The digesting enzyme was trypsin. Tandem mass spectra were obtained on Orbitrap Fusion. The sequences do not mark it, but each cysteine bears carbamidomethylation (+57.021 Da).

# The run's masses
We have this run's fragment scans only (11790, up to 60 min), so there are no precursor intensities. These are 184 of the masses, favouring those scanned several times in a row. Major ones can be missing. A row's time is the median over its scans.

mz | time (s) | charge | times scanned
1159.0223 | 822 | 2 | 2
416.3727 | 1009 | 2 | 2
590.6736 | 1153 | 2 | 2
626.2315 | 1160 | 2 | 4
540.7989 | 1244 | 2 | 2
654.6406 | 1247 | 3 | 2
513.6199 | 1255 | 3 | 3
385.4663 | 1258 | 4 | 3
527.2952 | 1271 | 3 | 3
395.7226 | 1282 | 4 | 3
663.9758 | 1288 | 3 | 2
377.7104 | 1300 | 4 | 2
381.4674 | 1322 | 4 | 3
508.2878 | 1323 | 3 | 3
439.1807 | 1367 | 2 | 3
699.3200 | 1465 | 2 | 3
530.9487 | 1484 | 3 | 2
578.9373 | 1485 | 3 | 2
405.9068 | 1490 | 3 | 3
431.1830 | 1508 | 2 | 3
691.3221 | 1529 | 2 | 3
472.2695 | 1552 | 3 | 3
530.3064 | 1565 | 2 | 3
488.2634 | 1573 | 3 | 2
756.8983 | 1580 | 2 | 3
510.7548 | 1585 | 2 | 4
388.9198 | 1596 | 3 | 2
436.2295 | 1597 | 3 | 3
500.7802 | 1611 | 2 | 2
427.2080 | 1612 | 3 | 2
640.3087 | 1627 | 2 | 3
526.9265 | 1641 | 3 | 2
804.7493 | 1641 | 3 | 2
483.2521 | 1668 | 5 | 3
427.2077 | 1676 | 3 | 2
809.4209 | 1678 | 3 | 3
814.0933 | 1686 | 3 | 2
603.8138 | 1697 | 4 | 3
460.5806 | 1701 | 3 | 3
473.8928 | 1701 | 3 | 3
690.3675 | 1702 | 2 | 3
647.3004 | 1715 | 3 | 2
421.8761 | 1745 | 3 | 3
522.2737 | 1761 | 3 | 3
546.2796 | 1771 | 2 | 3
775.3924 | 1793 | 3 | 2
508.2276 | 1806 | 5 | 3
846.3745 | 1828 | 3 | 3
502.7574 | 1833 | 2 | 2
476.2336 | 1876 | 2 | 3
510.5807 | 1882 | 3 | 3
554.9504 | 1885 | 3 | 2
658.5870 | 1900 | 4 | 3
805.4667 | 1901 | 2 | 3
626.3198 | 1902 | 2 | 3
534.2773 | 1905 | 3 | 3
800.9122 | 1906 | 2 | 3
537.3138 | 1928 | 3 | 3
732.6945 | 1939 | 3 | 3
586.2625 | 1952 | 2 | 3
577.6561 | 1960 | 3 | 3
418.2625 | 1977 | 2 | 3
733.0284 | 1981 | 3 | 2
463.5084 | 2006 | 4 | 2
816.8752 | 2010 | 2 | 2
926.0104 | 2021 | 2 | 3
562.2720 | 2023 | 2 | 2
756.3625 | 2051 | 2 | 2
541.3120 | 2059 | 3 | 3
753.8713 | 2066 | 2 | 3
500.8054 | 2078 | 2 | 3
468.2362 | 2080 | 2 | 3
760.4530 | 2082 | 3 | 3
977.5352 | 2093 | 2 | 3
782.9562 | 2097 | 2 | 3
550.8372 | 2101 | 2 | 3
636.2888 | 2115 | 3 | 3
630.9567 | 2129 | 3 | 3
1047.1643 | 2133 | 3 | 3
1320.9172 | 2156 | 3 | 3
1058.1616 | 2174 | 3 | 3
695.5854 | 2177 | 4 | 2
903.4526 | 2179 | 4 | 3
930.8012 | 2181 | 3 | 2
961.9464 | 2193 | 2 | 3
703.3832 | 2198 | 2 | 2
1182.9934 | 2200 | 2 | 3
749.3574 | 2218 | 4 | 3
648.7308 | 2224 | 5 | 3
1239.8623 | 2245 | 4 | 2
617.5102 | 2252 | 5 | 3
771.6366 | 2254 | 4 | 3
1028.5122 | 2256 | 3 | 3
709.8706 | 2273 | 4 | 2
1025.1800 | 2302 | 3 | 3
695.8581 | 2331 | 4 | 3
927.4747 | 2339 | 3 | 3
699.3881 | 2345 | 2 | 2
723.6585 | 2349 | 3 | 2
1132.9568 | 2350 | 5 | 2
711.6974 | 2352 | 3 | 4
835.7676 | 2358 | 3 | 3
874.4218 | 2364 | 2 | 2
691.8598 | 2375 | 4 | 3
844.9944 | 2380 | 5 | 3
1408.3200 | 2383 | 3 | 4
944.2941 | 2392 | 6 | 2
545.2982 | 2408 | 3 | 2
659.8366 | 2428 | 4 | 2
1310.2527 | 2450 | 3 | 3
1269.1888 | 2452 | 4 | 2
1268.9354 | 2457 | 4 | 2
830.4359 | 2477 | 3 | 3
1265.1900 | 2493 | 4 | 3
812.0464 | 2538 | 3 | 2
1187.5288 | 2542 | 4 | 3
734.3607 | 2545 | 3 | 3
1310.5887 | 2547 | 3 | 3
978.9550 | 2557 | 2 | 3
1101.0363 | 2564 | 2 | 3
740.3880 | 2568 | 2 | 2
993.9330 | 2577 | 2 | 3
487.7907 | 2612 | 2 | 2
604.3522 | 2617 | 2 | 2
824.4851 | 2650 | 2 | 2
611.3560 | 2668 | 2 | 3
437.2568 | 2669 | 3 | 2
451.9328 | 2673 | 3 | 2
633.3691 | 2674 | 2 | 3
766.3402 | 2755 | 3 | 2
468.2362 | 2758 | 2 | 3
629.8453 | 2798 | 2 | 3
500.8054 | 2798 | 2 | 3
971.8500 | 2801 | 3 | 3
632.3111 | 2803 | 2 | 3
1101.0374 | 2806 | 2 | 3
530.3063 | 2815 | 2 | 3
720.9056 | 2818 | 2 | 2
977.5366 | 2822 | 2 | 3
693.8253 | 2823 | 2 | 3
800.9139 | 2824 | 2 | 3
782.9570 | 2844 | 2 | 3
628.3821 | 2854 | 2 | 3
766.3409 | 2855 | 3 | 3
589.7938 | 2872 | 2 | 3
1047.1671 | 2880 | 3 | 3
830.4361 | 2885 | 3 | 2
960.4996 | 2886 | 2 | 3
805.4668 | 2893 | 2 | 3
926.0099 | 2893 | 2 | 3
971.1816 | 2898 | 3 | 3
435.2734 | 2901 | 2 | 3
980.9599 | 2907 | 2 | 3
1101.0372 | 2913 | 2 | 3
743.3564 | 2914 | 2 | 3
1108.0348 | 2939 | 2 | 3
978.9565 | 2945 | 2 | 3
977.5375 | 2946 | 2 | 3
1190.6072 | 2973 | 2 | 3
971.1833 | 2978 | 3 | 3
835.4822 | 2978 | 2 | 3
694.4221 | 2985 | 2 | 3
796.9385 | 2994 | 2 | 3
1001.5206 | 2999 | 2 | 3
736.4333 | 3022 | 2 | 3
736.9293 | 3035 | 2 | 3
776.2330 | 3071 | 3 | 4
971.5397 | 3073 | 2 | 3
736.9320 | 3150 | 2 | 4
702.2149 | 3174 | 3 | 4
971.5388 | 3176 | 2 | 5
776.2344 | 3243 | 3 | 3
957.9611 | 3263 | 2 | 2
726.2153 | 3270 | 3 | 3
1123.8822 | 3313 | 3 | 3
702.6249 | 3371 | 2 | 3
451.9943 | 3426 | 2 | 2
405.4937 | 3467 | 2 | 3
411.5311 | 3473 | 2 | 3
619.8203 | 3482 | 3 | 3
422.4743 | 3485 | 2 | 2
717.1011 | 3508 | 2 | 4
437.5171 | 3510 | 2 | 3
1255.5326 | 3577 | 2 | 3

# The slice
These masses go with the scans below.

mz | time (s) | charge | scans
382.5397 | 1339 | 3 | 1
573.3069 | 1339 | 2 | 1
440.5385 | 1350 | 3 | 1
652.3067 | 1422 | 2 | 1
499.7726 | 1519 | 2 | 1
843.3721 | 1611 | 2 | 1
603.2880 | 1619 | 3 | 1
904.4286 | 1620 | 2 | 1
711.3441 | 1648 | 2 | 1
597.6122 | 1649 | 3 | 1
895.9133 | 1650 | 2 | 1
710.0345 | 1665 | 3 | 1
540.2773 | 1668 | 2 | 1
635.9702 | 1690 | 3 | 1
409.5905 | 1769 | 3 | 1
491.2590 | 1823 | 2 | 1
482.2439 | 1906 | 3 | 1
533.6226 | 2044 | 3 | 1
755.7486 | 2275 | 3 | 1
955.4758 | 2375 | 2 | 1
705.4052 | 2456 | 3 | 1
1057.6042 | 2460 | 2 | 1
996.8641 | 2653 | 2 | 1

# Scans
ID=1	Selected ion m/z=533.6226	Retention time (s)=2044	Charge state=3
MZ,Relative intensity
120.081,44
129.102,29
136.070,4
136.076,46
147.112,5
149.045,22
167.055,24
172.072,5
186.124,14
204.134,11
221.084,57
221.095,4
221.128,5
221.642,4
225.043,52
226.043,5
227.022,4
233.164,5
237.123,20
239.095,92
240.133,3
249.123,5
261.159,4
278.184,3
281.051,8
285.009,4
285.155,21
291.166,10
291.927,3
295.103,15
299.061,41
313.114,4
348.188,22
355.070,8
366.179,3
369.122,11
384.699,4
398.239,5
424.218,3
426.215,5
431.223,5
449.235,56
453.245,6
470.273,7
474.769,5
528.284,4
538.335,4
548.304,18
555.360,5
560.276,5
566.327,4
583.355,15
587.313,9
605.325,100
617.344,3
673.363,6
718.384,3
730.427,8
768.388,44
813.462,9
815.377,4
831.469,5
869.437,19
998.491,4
Annotated peaks: 120.081 imm. F, 129.102 y1-H2O, 136.076 imm. Y, 147.112 y1, 172.072 internal NG, 186.124 b2, 204.134 y2, 221.128 internal FT-CO, 233.164 internal LF-CO, 249.123 internal FT, 261.159 internal LF, 285.155 internal NGL, 291.166 y3, 348.188 y4, 384.699 y8++, 398.239 internal NGLL, 426.215 y9-H2O++, 431.223 y5-H2O, 449.235 y5, 453.245 b5-NH3, 470.273 b5, 548.304 y6, 555.360 a6, 566.327 b6-NH3, 583.355 b6, 587.313 y7-H2O, 605.325 y7, 730.427 b7, 768.388 y8, 813.462 b8-H2O, 831.469 b8, 869.437 y9, 998.491 y10-H2O
Match: GKNGLLFTYGVTGSGK
Estimated confidence: 99%
Next best: none

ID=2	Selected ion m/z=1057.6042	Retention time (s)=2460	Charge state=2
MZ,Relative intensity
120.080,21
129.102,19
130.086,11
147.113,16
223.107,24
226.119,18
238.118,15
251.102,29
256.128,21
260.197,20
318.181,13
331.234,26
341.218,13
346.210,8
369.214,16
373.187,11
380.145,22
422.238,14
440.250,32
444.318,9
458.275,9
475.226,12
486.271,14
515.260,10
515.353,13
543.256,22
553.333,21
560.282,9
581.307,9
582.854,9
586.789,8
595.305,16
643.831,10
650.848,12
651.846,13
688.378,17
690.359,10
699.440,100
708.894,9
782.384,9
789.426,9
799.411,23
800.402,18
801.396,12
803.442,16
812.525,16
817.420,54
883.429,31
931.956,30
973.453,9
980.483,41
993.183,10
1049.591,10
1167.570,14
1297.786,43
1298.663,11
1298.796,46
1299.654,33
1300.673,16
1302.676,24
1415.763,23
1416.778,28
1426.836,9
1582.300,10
Annotated peaks: 120.080 imm. F, 129.102 y1-H2O, 130.086 y1-NH3, 147.113 y1, 226.119 internal PQ, 238.118 internal PSA-H2O, 256.128 internal PSA, 260.197 y2, 318.181 b3, 331.234 y3, 369.214 internal IPSA, 373.187 internal PQF, 440.250 internal PSAIA, 444.318 y4, 486.271 internal PQFI, 515.353 y5, 543.256 b6-NH3, 553.333 internal PSAIAI, 560.282 b6, 586.789 b11-NH3++, 595.305 b11++, 651.846 b12++, 688.378 b7, 699.440 y7, 789.426 a8, 799.411 b8-H2O, 812.525 y8, 817.420 b8, 1297.786 y12, 1298.796 y12 isotope, 1302.676 b12, 1415.763 b13, 1416.778 b13 isotope, 1426.836 y13
Match: LGFAGNKEPQFIIPSAIAIK
Estimated confidence: 99%
Next best: none

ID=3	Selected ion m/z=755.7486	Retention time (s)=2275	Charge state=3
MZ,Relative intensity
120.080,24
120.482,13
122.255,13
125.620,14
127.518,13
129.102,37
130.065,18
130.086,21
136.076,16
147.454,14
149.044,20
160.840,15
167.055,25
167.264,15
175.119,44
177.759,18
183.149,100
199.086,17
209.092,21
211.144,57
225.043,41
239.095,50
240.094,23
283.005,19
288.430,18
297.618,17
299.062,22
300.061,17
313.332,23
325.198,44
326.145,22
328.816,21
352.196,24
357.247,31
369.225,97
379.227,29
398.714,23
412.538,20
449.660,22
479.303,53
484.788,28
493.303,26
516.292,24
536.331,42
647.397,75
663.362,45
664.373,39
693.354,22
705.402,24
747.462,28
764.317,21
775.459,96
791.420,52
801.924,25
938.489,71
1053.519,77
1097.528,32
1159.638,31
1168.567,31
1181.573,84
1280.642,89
Annotated peaks: 120.080 imm. F, 175.119 y1, 183.149 internal PI-CO, 211.144 internal PI, 325.198 b3, 352.196 y3-NH3, 369.225 y3, 379.227 b7-H2O++, 484.788 b9-NH3++, 493.303 b9++, 516.292 y4, 647.397 b6, 663.362 y5, 664.373 b12++, 747.462 a7, 775.459 b7, 791.420 y6, 938.489 y7, 1053.519 y8, 1181.573 y9, 1280.642 y10
Match: APRPPKQPIVQDFQFFPPR
Estimated confidence: 99%
Next best: none

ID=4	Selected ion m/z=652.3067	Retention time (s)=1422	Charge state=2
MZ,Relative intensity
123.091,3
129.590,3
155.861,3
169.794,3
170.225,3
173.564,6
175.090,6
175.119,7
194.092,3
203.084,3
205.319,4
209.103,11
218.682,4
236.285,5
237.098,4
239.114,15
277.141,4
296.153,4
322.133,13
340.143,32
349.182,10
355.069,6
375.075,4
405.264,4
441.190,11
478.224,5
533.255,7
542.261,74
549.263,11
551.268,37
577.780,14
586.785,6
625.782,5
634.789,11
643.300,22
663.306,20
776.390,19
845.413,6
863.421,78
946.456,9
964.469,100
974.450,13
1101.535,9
Annotated peaks: 175.090 a2, 175.119 y1, 203.084 b2, 209.103 internal AH, 239.114 internal HT, 322.133 b3-H2O, 340.143 b3, 349.182 y3, 441.190 b4, 478.224 y4, 542.261 y10-H2O++, 549.263 y5, 551.268 y10++, 577.780 y11-H2O++, 586.785 y11++, 643.300 precursor-H2O++, 663.306 y6, 776.390 y7, 845.413 y8-H2O, 863.421 y8, 946.456 y9-H2O, 964.469 y9, 1101.535 y10
Match: MAHTSLNAESSR
Estimated confidence: 99%
Next best: none

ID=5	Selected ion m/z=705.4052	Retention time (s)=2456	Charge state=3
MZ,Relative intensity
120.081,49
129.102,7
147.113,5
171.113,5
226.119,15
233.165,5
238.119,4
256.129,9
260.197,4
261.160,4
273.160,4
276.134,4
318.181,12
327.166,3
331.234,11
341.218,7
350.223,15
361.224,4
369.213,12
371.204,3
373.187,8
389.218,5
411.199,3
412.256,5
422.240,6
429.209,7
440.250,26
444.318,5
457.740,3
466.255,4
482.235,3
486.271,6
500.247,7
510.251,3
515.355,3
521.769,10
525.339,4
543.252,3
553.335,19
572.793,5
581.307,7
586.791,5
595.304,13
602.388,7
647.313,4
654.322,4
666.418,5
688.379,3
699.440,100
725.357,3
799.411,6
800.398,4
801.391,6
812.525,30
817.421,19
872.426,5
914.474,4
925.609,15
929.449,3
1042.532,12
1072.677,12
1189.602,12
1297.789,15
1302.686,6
Same neutral mass as scan 2, at another charge and at about the same time. The peaks in common include scan 2's y1, y2, y3, y4, y5, y7, y8 and y12.
Annotated peaks: 120.081 imm. F, 129.102 y1-H2O, 147.113 y1, 171.113 b2, 226.119 internal PQ, 233.165 internal FI-CO, 238.119 internal PSA-H2O, 256.129 internal PSA, 260.197 y2, 261.160 internal FI, 276.134 internal QF, 318.181 b3, 331.234 y3, 341.218 y7-H2O++, 350.223 y7++, 361.224 a4, 369.213 internal IPSA, 371.204 b4-H2O, 373.187 internal PQF, 389.218 b4, 429.209 internal GNKE, 440.250 internal PSAIA, 444.318 y4, 457.740 b9++, 486.271 internal PQFI, 515.355 y5, 521.769 b10++, 543.252 b6-NH3, 553.335 internal PSAIAI, 586.791 b11-NH3++, 595.304 b11++, 602.388 y6, 688.379 b7, 699.440 y7, 799.411 b8-H2O, 800.398 b8-NH3, 812.525 y8, 817.421 b8, 914.474 b9, 925.609 y9, 1042.532 b10, 1072.677 y10, 1189.602 b11, 1297.789 y12, 1302.686 b12
Match: LGFAGNKEPQFIIPSAIAIK
Estimated confidence: 99%
Next best: none

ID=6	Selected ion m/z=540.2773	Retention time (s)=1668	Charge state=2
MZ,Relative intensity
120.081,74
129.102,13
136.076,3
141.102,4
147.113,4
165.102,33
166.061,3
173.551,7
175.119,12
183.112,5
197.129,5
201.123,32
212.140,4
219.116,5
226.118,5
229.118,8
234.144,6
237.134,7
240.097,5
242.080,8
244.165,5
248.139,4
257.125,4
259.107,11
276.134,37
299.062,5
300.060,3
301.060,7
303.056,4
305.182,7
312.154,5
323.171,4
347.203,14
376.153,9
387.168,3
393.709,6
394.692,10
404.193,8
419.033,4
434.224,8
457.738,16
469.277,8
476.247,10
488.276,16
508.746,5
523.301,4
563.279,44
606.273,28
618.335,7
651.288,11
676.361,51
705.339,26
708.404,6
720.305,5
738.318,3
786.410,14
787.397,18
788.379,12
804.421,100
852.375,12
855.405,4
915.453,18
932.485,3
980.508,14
Annotated peaks: 120.081 imm. F, 175.119 y1, 183.112 internal LS-H2O, 201.123 internal LS, 248.139 a2, 257.125 internal QQ, 259.107 b2-NH3, 276.134 b2, 347.203 y3, 387.168 b3-NH3, 393.709 y7-H2O++, 404.193 b3, 457.738 y8-H2O++, 476.247 y4, 563.279 y5, 676.361 y6, 786.410 y7-H2O, 787.397 y7-NH3, 804.421 y7, 915.453 y8-NH3, 932.485 y8
Match: FQQLSEATR
Estimated confidence: 99%
Next best: none
Probable co-eluting peptide: DLM(ox)VGDEASK (2+), giving 147.113 y1, 229.118 b2, 234.144 y2, 305.182 y3, 376.153 b3, 434.224 y4, 606.273 y6, 705.339 y7, 852.375 y8

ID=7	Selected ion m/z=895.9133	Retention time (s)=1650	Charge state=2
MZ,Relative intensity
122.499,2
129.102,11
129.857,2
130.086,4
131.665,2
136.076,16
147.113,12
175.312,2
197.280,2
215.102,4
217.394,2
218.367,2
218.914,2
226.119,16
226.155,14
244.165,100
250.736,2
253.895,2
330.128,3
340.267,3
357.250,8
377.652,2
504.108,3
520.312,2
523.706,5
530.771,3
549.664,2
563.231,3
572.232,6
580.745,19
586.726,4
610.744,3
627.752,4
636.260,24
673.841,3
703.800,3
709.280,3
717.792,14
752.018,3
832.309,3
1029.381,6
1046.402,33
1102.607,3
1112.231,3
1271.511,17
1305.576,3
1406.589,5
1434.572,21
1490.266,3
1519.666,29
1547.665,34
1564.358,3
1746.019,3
Annotated peaks: 129.102 y1-H2O, 130.086 y1-NH3, 136.076 imm. Y, 147.113 y1, 215.102 b2, 226.119 internal PQ, 226.155 y2-H2O, 244.165 y2, 330.128 b3, 357.250 y3, 520.312 y4, 523.706 b9++, 563.231 b10-H2O++, 572.232 b10++, 627.752 b11-NH3++, 636.260 b11++, 673.841 y11++, 709.280 b12-NH3++, 717.792 b12++, 1029.381 b9-NH3, 1046.402 b9, 1102.607 y9, 1271.511 b11, 1406.589 a12, 1434.572 b12, 1519.666 a13, 1547.665 b13
Match: VDDDEDRSNPQYIPK
Estimated confidence: 99%
Next best: none

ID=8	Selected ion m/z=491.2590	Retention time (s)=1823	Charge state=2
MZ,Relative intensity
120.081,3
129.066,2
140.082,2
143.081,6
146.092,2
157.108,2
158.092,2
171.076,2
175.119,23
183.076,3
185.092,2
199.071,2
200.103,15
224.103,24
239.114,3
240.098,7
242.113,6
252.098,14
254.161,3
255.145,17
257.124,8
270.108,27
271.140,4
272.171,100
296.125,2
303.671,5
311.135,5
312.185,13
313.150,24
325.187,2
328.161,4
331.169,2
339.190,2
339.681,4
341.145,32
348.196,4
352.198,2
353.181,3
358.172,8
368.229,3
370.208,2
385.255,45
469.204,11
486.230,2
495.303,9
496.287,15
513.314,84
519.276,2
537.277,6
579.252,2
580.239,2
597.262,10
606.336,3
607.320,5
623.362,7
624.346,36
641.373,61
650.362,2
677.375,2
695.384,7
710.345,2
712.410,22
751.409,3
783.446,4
Annotated peaks: 143.081 internal AA, 157.108 y1-H2O, 158.092 y1-NH3, 171.076 a2, 175.119 y1, 199.071 b2, 200.103 internal AQ, 242.113 a3, 252.098 b3-H2O, 254.161 y2-H2O, 255.145 y2-NH3, 257.124 internal QQ, 270.108 b3, 271.140 internal AAQ, 272.171 y2, 313.150 a4, 328.161 internal AQQ, 341.145 b4, 348.196 y6-NH3++, 358.172 internal SAAQ, 368.229 y3-NH3, 370.208 internal QQL, 385.255 y3, 469.204 b5, 495.303 y4-H2O, 496.287 y4-NH3, 513.314 y4, 579.252 b6-H2O, 580.239 b6-NH3, 597.262 b6, 624.346 y5-NH3, 641.373 y5, 695.384 y6-NH3, 710.345 b7, 712.410 y6, 783.446 y7
Match: (pyro)-QSAAQQLPR
Estimated confidence: 99%
Next best: none

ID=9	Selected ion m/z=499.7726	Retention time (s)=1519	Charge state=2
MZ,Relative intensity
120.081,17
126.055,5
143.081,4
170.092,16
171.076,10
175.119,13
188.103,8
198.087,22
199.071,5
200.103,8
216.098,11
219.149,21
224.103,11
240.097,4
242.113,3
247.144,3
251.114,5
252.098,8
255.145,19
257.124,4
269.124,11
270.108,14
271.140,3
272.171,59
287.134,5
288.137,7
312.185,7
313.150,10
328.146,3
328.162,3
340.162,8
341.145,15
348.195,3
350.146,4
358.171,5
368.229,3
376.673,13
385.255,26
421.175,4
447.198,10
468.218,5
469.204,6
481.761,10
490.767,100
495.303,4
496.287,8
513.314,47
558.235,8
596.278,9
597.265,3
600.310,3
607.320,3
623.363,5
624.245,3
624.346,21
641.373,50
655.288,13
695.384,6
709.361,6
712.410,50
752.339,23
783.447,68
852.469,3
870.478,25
Against scan 8, the neutral mass is about 17.03 Da heavier. The peaks in common include scan 8's y1, y2, y3, y4, y5, y6 and y7. Moved by the same mass: that scan's b2 to 216.098, b3 to 287.134, b4 to 358.171.
Annotated peaks: 143.081 internal AA, 175.119 y1, 188.103 a2, 198.087 b2-H2O, 199.071 b2-NH3, 200.103 internal AQ, 216.098 b2, 255.145 y2-NH3, 257.124 internal QQ, 269.124 b3-H2O, 270.108 b3-NH3, 271.140 internal AAQ, 272.171 y2, 287.134 b3, 328.162 internal AQQ, 340.162 b4-H2O, 341.145 b4-NH3, 348.195 y6-NH3++, 358.171 b4, 368.229 y3-NH3, 385.255 y3, 468.218 b5-H2O, 469.204 b5-NH3, 490.767 precursor-H2O++, 495.303 y4-H2O, 496.287 y4-NH3, 513.314 y4, 596.278 b6-H2O, 597.265 b6-NH3, 624.346 y5-NH3, 641.373 y5, 695.384 y6-NH3, 709.361 b7-H2O, 712.410 y6, 783.447 y7, 852.469 y8-H2O, 870.478 y8
Match: QSAAQQLPR
Estimated confidence: 99%
Next best: none

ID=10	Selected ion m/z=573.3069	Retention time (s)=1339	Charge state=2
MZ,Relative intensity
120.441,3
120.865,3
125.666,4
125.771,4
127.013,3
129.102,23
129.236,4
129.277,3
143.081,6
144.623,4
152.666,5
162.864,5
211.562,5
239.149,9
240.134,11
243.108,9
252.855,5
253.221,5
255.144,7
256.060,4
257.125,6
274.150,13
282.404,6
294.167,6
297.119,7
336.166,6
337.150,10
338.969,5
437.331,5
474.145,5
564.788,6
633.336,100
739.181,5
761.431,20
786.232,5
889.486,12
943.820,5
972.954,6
Annotated peaks: 143.081 b2, 243.108 internal NQ, 255.144 y2-NH3, 257.125 b3, 564.788 precursor-NH3++, 633.336 y5, 761.431 y6, 889.486 y7
Match: AANQKPYTPR
Estimated confidence: 90%
Next best: none

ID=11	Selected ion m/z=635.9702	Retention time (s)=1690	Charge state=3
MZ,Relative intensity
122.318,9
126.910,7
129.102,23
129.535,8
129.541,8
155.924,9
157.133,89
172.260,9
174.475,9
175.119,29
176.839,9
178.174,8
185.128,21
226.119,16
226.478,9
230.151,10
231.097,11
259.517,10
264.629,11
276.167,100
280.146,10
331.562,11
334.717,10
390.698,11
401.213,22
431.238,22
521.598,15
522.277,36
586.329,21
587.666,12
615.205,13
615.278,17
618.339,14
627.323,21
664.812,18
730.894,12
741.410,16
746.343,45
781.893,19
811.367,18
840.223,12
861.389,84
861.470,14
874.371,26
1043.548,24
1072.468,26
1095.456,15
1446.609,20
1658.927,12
Annotated peaks: 157.133 a2, 175.119 y1, 185.128 b2, 231.097 internal TE, 264.629 y4++, 276.167 y2, 615.278 y10++, 627.323 y5, 664.812 y11++, 746.343 y12++, 861.389 y14++
Match: AITEYVTDRDDVHDTR
Estimated confidence: 99%
Next best: none

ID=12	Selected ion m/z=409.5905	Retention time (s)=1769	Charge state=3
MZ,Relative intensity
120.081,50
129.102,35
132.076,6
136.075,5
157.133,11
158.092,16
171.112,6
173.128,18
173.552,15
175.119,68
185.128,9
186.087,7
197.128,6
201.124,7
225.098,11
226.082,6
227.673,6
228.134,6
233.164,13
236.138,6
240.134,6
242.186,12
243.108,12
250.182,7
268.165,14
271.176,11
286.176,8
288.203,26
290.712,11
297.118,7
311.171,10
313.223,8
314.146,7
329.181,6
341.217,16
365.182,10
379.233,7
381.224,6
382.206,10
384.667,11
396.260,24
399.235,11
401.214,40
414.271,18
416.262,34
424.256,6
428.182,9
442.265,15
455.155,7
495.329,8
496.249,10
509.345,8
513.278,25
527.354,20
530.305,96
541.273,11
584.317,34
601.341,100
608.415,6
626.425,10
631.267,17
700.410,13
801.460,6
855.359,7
Annotated peaks: 157.133 internal AI-CO, 158.092 y1-NH3, 171.112 internal VA, 173.128 internal TV-CO, 175.119 y1, 185.128 internal AI, 186.087 internal AN, 201.124 internal TV, 242.186 b2, 243.108 internal NQ, 268.165 internal AIT-H2O, 271.176 y2-NH3, 286.176 internal AIT, 288.203 y2, 313.223 b3, 314.146 internal ANQ, 399.235 y3-NH3, 414.271 internal KAIT, 416.262 y3, 509.345 b5-H2O, 513.278 y4-NH3, 527.354 b5, 530.305 y4, 584.317 y5-NH3, 601.341 y5, 608.415 b6-H2O, 626.425 b6, 700.410 y6, 801.460 y7
Match: LKAITVANQIR
Estimated confidence: 98%
Next best: none

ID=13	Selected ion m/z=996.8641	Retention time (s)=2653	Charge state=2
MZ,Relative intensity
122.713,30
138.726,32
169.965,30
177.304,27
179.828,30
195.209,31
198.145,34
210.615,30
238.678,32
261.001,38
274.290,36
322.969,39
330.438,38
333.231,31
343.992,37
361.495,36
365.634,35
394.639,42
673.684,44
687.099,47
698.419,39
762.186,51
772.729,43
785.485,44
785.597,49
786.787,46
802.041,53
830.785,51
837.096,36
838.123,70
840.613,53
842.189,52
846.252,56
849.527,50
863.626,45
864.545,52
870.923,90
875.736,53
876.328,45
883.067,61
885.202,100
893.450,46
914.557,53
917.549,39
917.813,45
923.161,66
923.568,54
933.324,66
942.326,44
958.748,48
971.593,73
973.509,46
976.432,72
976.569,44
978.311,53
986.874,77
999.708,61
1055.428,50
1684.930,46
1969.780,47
Annotated peaks: no assignments
Match: unidentified

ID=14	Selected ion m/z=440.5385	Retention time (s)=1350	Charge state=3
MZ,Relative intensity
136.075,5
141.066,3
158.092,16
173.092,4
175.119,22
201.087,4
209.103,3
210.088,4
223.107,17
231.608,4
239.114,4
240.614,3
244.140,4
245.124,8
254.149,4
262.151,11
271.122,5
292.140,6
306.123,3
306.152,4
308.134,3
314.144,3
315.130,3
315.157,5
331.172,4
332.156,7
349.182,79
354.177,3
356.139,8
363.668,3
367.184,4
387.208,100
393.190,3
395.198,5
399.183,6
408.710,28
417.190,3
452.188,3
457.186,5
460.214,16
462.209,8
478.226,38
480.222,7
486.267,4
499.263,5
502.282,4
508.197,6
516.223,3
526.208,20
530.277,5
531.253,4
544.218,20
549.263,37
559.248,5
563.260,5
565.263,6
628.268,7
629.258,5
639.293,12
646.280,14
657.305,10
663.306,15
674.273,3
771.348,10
Against scan 4, this peptide measures about 15.99 Da heavier. Recurring here: scan 4's y1, y3, y4, y5 and y6. Shifted by that mass: scan 4's b3 to 356.139, b4 to 457.186.
Annotated peaks: 158.092 y1-NH3, 173.092 internal AE-CO, 175.119 y1, 201.087 internal AE, 209.103 internal AH, 239.114 internal HT, 244.140 y2-H2O, 245.124 y2-NH3, 262.151 y2, 292.140 b3-CH4SO, 315.130 internal NAE, 331.172 y3-H2O, 332.156 y6++, 349.182 y3, 356.139 b3, 393.190 b4-CH4SO, 457.186 b4, 460.214 y4-H2O, 478.226 y4, 480.222 b5-CH4SO, 516.223 a5, 526.208 b5-H2O, 531.253 y5-H2O, 544.218 b5, 549.263 y5, 639.293 b6-H2O, 646.280 y6-NH3, 657.305 b6, 663.306 y6, 771.348 b7
Match: M(ox)AHTSLNAESSR
Estimated confidence: 95%
Next best: none

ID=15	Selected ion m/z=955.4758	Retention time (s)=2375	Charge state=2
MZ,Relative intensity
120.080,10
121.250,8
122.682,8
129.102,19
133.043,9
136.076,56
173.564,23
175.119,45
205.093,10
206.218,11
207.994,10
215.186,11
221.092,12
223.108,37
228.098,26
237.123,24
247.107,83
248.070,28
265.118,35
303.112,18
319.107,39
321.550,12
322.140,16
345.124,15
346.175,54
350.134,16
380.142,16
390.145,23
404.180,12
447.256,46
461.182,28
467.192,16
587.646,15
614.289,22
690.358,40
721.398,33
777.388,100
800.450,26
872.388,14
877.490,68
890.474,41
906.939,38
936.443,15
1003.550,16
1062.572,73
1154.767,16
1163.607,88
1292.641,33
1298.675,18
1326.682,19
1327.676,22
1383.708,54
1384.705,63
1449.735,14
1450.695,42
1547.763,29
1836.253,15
Annotated peaks: 120.080 imm. F, 136.076 imm. Y, 175.119 y1, 237.123 a2, 247.107 b2-H2O, 265.118 b2, 322.140 internal GYT, 346.175 b3-H2O, 721.398 y6, 877.490 y8, 1062.572 y10, 1163.607 y11, 1326.682 y12, 1327.676 y12 isotope, 1383.708 y13, 1384.705 y13 isotope
Match: YTVYGYTGQGVFSNVVR
Estimated confidence: 99%
Next best: none

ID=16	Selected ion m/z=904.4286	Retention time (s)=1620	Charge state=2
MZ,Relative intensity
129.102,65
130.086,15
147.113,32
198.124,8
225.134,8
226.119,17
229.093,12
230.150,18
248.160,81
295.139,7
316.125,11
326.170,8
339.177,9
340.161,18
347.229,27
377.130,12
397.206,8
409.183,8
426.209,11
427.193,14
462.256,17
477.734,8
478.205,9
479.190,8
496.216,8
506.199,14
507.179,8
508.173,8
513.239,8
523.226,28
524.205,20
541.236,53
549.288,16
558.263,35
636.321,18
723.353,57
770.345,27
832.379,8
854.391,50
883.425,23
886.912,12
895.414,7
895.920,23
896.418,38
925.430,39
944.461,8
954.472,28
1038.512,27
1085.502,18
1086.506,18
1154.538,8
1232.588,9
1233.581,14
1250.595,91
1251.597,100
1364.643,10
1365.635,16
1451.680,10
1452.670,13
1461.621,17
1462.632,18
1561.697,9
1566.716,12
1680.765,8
Annotated peaks: 129.102 y1-H2O, 130.086 y1-NH3, 147.113 y1, 225.134 b2-H2O, 226.119 b2-NH3, 229.093 internal NN, 230.150 y2-H2O, 248.160 y2, 316.125 internal NNS, 326.170 internal PDL, 339.177 b3-H2O, 340.161 b3-NH3, 347.229 y3, 377.130 internal SSSD, 397.206 internal PDLA, 426.209 b4-H2O, 427.193 b4-NH3, 462.256 y4, 477.734 b9++, 541.236 b5-NH3, 549.288 y5, 558.263 b5, 636.321 y6, 723.353 y7, 770.345 b7, 854.391 y8, 883.425 b8, 895.414 precursor-H2O++, 895.920 precursor-NH3++, 896.418 precursor-NH3++ isotope, 925.430 y9, 954.472 b9, 1038.512 y10, 1085.502 b10, 1086.506 b10 isotope, 1154.538 b11-H2O, 1232.588 y12-H2O, 1233.581 y12-NH3, 1250.595 y12, 1251.597 y12 isotope, 1364.643 y13, 1365.635 y13 isotope, 1451.680 y14, 1461.621 b14, 1462.632 b14 isotope
Match: KNNSNPDLAMSSSDVTK
Estimated confidence: 99%
Next best: none

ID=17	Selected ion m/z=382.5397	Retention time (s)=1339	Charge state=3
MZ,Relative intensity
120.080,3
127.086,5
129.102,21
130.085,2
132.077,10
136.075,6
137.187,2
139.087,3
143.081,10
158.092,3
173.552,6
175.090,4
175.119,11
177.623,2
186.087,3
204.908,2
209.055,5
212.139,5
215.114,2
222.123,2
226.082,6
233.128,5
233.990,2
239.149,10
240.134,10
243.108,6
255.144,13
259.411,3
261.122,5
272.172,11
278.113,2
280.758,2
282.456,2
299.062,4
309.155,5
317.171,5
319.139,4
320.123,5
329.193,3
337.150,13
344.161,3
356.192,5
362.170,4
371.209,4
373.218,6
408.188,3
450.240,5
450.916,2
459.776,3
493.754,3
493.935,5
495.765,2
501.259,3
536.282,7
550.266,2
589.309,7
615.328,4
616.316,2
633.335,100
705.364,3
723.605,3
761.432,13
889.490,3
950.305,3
The same neutral mass as scan 10, in a different charge state and at about the same time. Shared peaks include scan 10's b2, y5, y6 and y7.
Annotated peaks: 136.075 imm. Y, 143.081 b2, 158.092 y1-NH3, 175.119 y1, 186.087 internal AN, 215.114 internal NQ-CO, 233.128 internal PY-CO, 243.108 internal NQ, 255.144 y2-NH3, 261.122 internal PY, 272.172 y2, 317.171 y5++, 344.161 internal PYT-H2O, 356.192 y3-NH3, 362.170 internal PYT, 373.218 y3, 493.754 y8-NH3++, 536.282 y4, 615.328 y5-H2O, 633.335 y5, 761.432 y6, 889.490 y7
Match: AANQKPYTPR
Estimated confidence: 99%
Next best: none

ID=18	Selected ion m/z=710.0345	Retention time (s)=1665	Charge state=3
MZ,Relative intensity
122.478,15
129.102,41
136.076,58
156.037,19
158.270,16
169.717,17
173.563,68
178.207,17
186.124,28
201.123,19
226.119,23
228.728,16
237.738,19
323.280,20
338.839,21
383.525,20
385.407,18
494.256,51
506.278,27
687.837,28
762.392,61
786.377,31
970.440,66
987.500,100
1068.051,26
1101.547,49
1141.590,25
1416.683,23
Annotated peaks: 129.102 b2++, 494.256 y8++, 506.278 y4, 762.392 y6, 987.500 y8, 1101.547 y9, 1141.590 b11
Match: KKGENGNVTVNPQQQLMSR
Estimated confidence: 90%
Next best: none

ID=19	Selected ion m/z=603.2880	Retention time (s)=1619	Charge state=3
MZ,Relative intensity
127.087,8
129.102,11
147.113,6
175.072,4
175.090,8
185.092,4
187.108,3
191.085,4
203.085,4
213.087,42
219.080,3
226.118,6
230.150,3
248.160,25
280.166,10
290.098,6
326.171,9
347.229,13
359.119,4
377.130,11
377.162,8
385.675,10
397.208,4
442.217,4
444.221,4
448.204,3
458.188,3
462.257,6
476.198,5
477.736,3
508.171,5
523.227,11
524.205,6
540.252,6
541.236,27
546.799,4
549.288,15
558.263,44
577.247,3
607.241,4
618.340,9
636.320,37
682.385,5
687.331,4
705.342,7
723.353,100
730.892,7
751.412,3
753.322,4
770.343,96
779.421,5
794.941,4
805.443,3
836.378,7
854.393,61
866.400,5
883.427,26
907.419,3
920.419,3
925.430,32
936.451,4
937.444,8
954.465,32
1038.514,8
The same neutral mass as scan 16, in a different charge state and at about the same time. Shared peaks include that scan's y3, y4, y5, y6, y7, y8, y9 and y10.
Annotated peaks: 129.102 y1-H2O, 147.113 y1, 175.072 internal SS, 175.090 internal AM-CO, 185.092 internal PD-CO, 191.085 internal MS-CO, 203.085 internal AM, 213.087 internal PD, 219.080 internal MS, 226.118 b2-NH3, 230.150 y2-H2O, 248.160 y2, 290.098 internal SSD, 326.171 internal PDL, 347.229 y3, 377.130 internal SSSD, 377.162 b7-NH3++, 385.675 b7++, 397.208 internal PDLA, 442.217 b8++, 444.221 b4, 462.257 y4, 477.736 b9++, 540.252 b5-H2O, 541.236 b5-NH3, 549.288 y5, 558.263 b5, 636.320 y6, 705.342 y7-H2O, 723.353 y7, 753.322 b7-NH3, 770.343 b7, 836.378 y8-H2O, 854.393 y8, 866.400 b8-NH3, 883.427 b8, 907.419 y9-H2O, 925.430 y9, 936.451 b9-H2O, 937.444 b9-NH3, 954.465 b9, 1038.514 y10
Match: KNNSNPDLAMSSSDVTK
Estimated confidence: 99%
Next best: none

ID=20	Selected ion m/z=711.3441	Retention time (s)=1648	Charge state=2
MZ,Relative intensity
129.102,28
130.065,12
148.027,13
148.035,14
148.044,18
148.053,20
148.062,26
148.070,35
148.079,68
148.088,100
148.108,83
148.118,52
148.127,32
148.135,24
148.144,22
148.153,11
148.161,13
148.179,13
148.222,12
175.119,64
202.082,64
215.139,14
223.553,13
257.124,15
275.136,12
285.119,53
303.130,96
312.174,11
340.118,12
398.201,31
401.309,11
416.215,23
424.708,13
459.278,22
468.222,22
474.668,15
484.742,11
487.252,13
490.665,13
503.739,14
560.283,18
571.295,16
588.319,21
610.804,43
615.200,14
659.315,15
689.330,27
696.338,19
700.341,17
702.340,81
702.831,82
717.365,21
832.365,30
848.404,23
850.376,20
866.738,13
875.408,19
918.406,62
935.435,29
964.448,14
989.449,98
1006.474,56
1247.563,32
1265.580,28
Annotated peaks: 175.119 y1, 202.082 b2, 215.139 internal TI, 275.136 a3, 285.119 b3-H2O, 303.130 b3, 398.201 b4-H2O, 416.215 b4, 424.708 y7++, 459.278 y4, 468.222 y8++, 487.252 b5, 503.739 y9++, 560.283 y10++, 571.295 y5-NH3, 588.319 y5, 610.804 y11++, 659.315 y12-NH3++, 700.341 y6-NH3, 702.340 precursor-H2O++, 702.831 precursor-NH3++, 717.365 y6, 848.404 y7, 918.406 y8-NH3, 935.435 y8, 989.449 y9-NH3, 1006.474 y9, 1247.563 b12
Match: SNTIASMEEAGRR
Estimated confidence: 99%
Next best: none

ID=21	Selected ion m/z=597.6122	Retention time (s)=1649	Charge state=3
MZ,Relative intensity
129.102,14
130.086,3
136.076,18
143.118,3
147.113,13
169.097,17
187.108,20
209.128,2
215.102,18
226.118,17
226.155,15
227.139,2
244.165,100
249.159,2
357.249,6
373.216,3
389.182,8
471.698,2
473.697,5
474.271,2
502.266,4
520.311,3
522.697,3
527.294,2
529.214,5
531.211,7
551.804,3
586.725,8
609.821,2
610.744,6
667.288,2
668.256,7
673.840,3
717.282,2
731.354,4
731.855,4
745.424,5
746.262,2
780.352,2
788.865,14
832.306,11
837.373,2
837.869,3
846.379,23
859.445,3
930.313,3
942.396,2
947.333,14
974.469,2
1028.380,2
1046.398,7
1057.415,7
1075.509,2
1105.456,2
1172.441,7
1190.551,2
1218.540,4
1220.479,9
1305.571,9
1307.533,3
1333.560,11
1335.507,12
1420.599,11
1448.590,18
Same neutral mass as scan 7, at another charge and at about the same time. The peaks in common include scan 7's b2, b9, y1, y2, y3, y4 and y11++.
Annotated peaks: 129.102 y1-H2O, 130.086 y1-NH3, 136.076 imm. Y, 147.113 y1, 187.108 a2, 215.102 b2, 226.118 internal PQ, 226.155 y2-H2O, 227.139 y2-NH3, 244.165 y2, 357.249 y3, 373.216 y6++, 389.182 internal PQY, 502.266 internal PQYI, 520.311 y4, 551.804 y9++, 673.840 y11++, 731.354 y12++, 731.855 y12++ isotope, 745.424 y6, 780.352 y13-NH3++, 788.865 y13++, 837.373 y14-H2O++, 837.869 y14-NH3++, 846.379 y14++, 1046.398 b9
Match: VDDDEDRSNPQYIPK
Estimated confidence: 99%
Next best: none

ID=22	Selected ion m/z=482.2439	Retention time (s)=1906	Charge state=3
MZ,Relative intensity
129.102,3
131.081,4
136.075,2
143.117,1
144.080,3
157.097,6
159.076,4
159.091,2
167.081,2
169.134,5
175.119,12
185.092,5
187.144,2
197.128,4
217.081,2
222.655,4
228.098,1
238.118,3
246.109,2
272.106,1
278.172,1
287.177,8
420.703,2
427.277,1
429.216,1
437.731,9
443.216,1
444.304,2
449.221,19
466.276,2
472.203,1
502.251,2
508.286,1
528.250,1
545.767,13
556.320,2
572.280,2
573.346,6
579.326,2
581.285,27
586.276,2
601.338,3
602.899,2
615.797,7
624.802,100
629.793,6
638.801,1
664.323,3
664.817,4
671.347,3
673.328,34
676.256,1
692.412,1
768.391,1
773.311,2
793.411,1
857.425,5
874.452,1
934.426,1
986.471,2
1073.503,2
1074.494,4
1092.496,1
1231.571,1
Annotated peaks: 131.081 internal SA-CO, 157.097 internal PS-CO, 159.076 internal SA, 159.091 imm. W, 167.081 internal PS-H2O, 169.134 a2, 175.119 y1, 185.092 internal PS, 197.128 b2, 217.081 internal SE, 222.655 y3++, 228.098 internal SAS-H2O, 246.109 internal SAS, 278.172 y4-H2O++, 287.177 y4++, 427.277 y3-NH3, 429.216 y6-NH3++, 437.731 y6++, 444.304 y3, 449.221 y11+++, 472.203 internal PSASE, 502.251 y7++, 545.767 y8++, 556.320 y4-NH3, 572.280 y9-H2O++, 573.346 y4, 581.285 y9++, 615.797 y10-H2O++, 624.802 y10++, 664.323 y11-H2O++, 664.817 y11-NH3++, 671.347 y5-NH3, 673.328 y11++, 857.425 y6-NH3, 874.452 y6, 986.471 y7-NH3, 1073.503 y8-NH3, 1231.571 y10-NH3
Match: VPSASEWDELRR
Estimated confidence: 99%
Next best: none

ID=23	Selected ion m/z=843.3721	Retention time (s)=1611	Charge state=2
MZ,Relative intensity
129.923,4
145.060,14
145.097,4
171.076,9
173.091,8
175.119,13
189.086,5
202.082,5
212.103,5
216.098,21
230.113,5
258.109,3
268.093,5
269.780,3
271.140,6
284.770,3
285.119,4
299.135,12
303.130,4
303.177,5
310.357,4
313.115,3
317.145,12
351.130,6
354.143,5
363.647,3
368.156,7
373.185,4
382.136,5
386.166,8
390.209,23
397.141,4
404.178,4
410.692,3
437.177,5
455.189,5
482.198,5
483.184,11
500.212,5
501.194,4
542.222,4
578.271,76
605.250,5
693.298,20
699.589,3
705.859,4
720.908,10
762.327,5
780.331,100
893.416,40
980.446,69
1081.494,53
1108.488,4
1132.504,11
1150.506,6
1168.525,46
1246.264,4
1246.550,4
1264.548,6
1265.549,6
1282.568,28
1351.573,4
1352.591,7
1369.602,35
Annotated peaks: 145.060 b2, 145.097 internal AT-CO, 171.076 internal TS-H2O, 173.091 internal AT, 175.119 y1, 189.086 internal TS, 202.082 internal SN, 212.103 internal GAT-H2O, 216.098 b3, 230.113 internal GAT, 285.119 internal TSN-H2O, 299.135 b4-H2O, 303.130 internal TSN, 303.177 y2, 317.145 b4, 373.185 y3-NH3, 386.166 b5-H2O, 390.209 y3, 404.178 b5, 500.212 b6-H2O, 501.194 b6-NH3, 578.271 y5, 605.250 b7, 693.298 y6, 780.331 y7, 893.416 y8, 980.446 y9, 1081.494 y10, 1150.506 y11-H2O, 1168.525 y11, 1264.548 y12-H2O, 1265.549 y12-NH3, 1282.568 y12, 1369.602 y13
Match: SGATSNSTSISDGMSQR
Estimated confidence: 99%
Next best: none

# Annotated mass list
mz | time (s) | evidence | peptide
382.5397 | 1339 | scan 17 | AANQKPYTPR
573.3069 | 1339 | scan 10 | AANQKPYTPR
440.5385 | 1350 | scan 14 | M(ox)AHTSLNAESSR
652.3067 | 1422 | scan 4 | MAHTSLNAESSR
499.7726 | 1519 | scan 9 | QSAAQQLPR
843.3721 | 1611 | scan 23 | SGATSNSTSISDGMSQR
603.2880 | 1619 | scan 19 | KNNSNPDLAMSSSDVTK
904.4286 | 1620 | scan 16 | KNNSNPDLAMSSSDVTK
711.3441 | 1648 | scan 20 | SNTIASMEEAGRR
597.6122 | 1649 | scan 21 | VDDDEDRSNPQYIPK
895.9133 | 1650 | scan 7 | VDDDEDRSNPQYIPK
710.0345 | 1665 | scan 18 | KKGENGNVTVNPQQQLMSR
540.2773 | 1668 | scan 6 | FQQLSEATR
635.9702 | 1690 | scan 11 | AITEYVTDRDDVHDTR
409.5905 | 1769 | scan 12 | LKAITVANQIR
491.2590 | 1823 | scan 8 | (pyro)-QSAAQQLPR
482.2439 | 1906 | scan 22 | VPSASEWDELRR
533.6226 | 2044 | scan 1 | GKNGLLFTYGVTGSGK
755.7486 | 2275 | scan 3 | APRPPKQPIVQDFQFFPPR
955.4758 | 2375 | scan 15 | YTVYGYTGQGVFSNVVR
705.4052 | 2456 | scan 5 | LGFAGNKEPQFIIPSAIAIK
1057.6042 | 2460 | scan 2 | LGFAGNKEPQFIIPSAIAIK
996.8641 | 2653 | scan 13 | unknown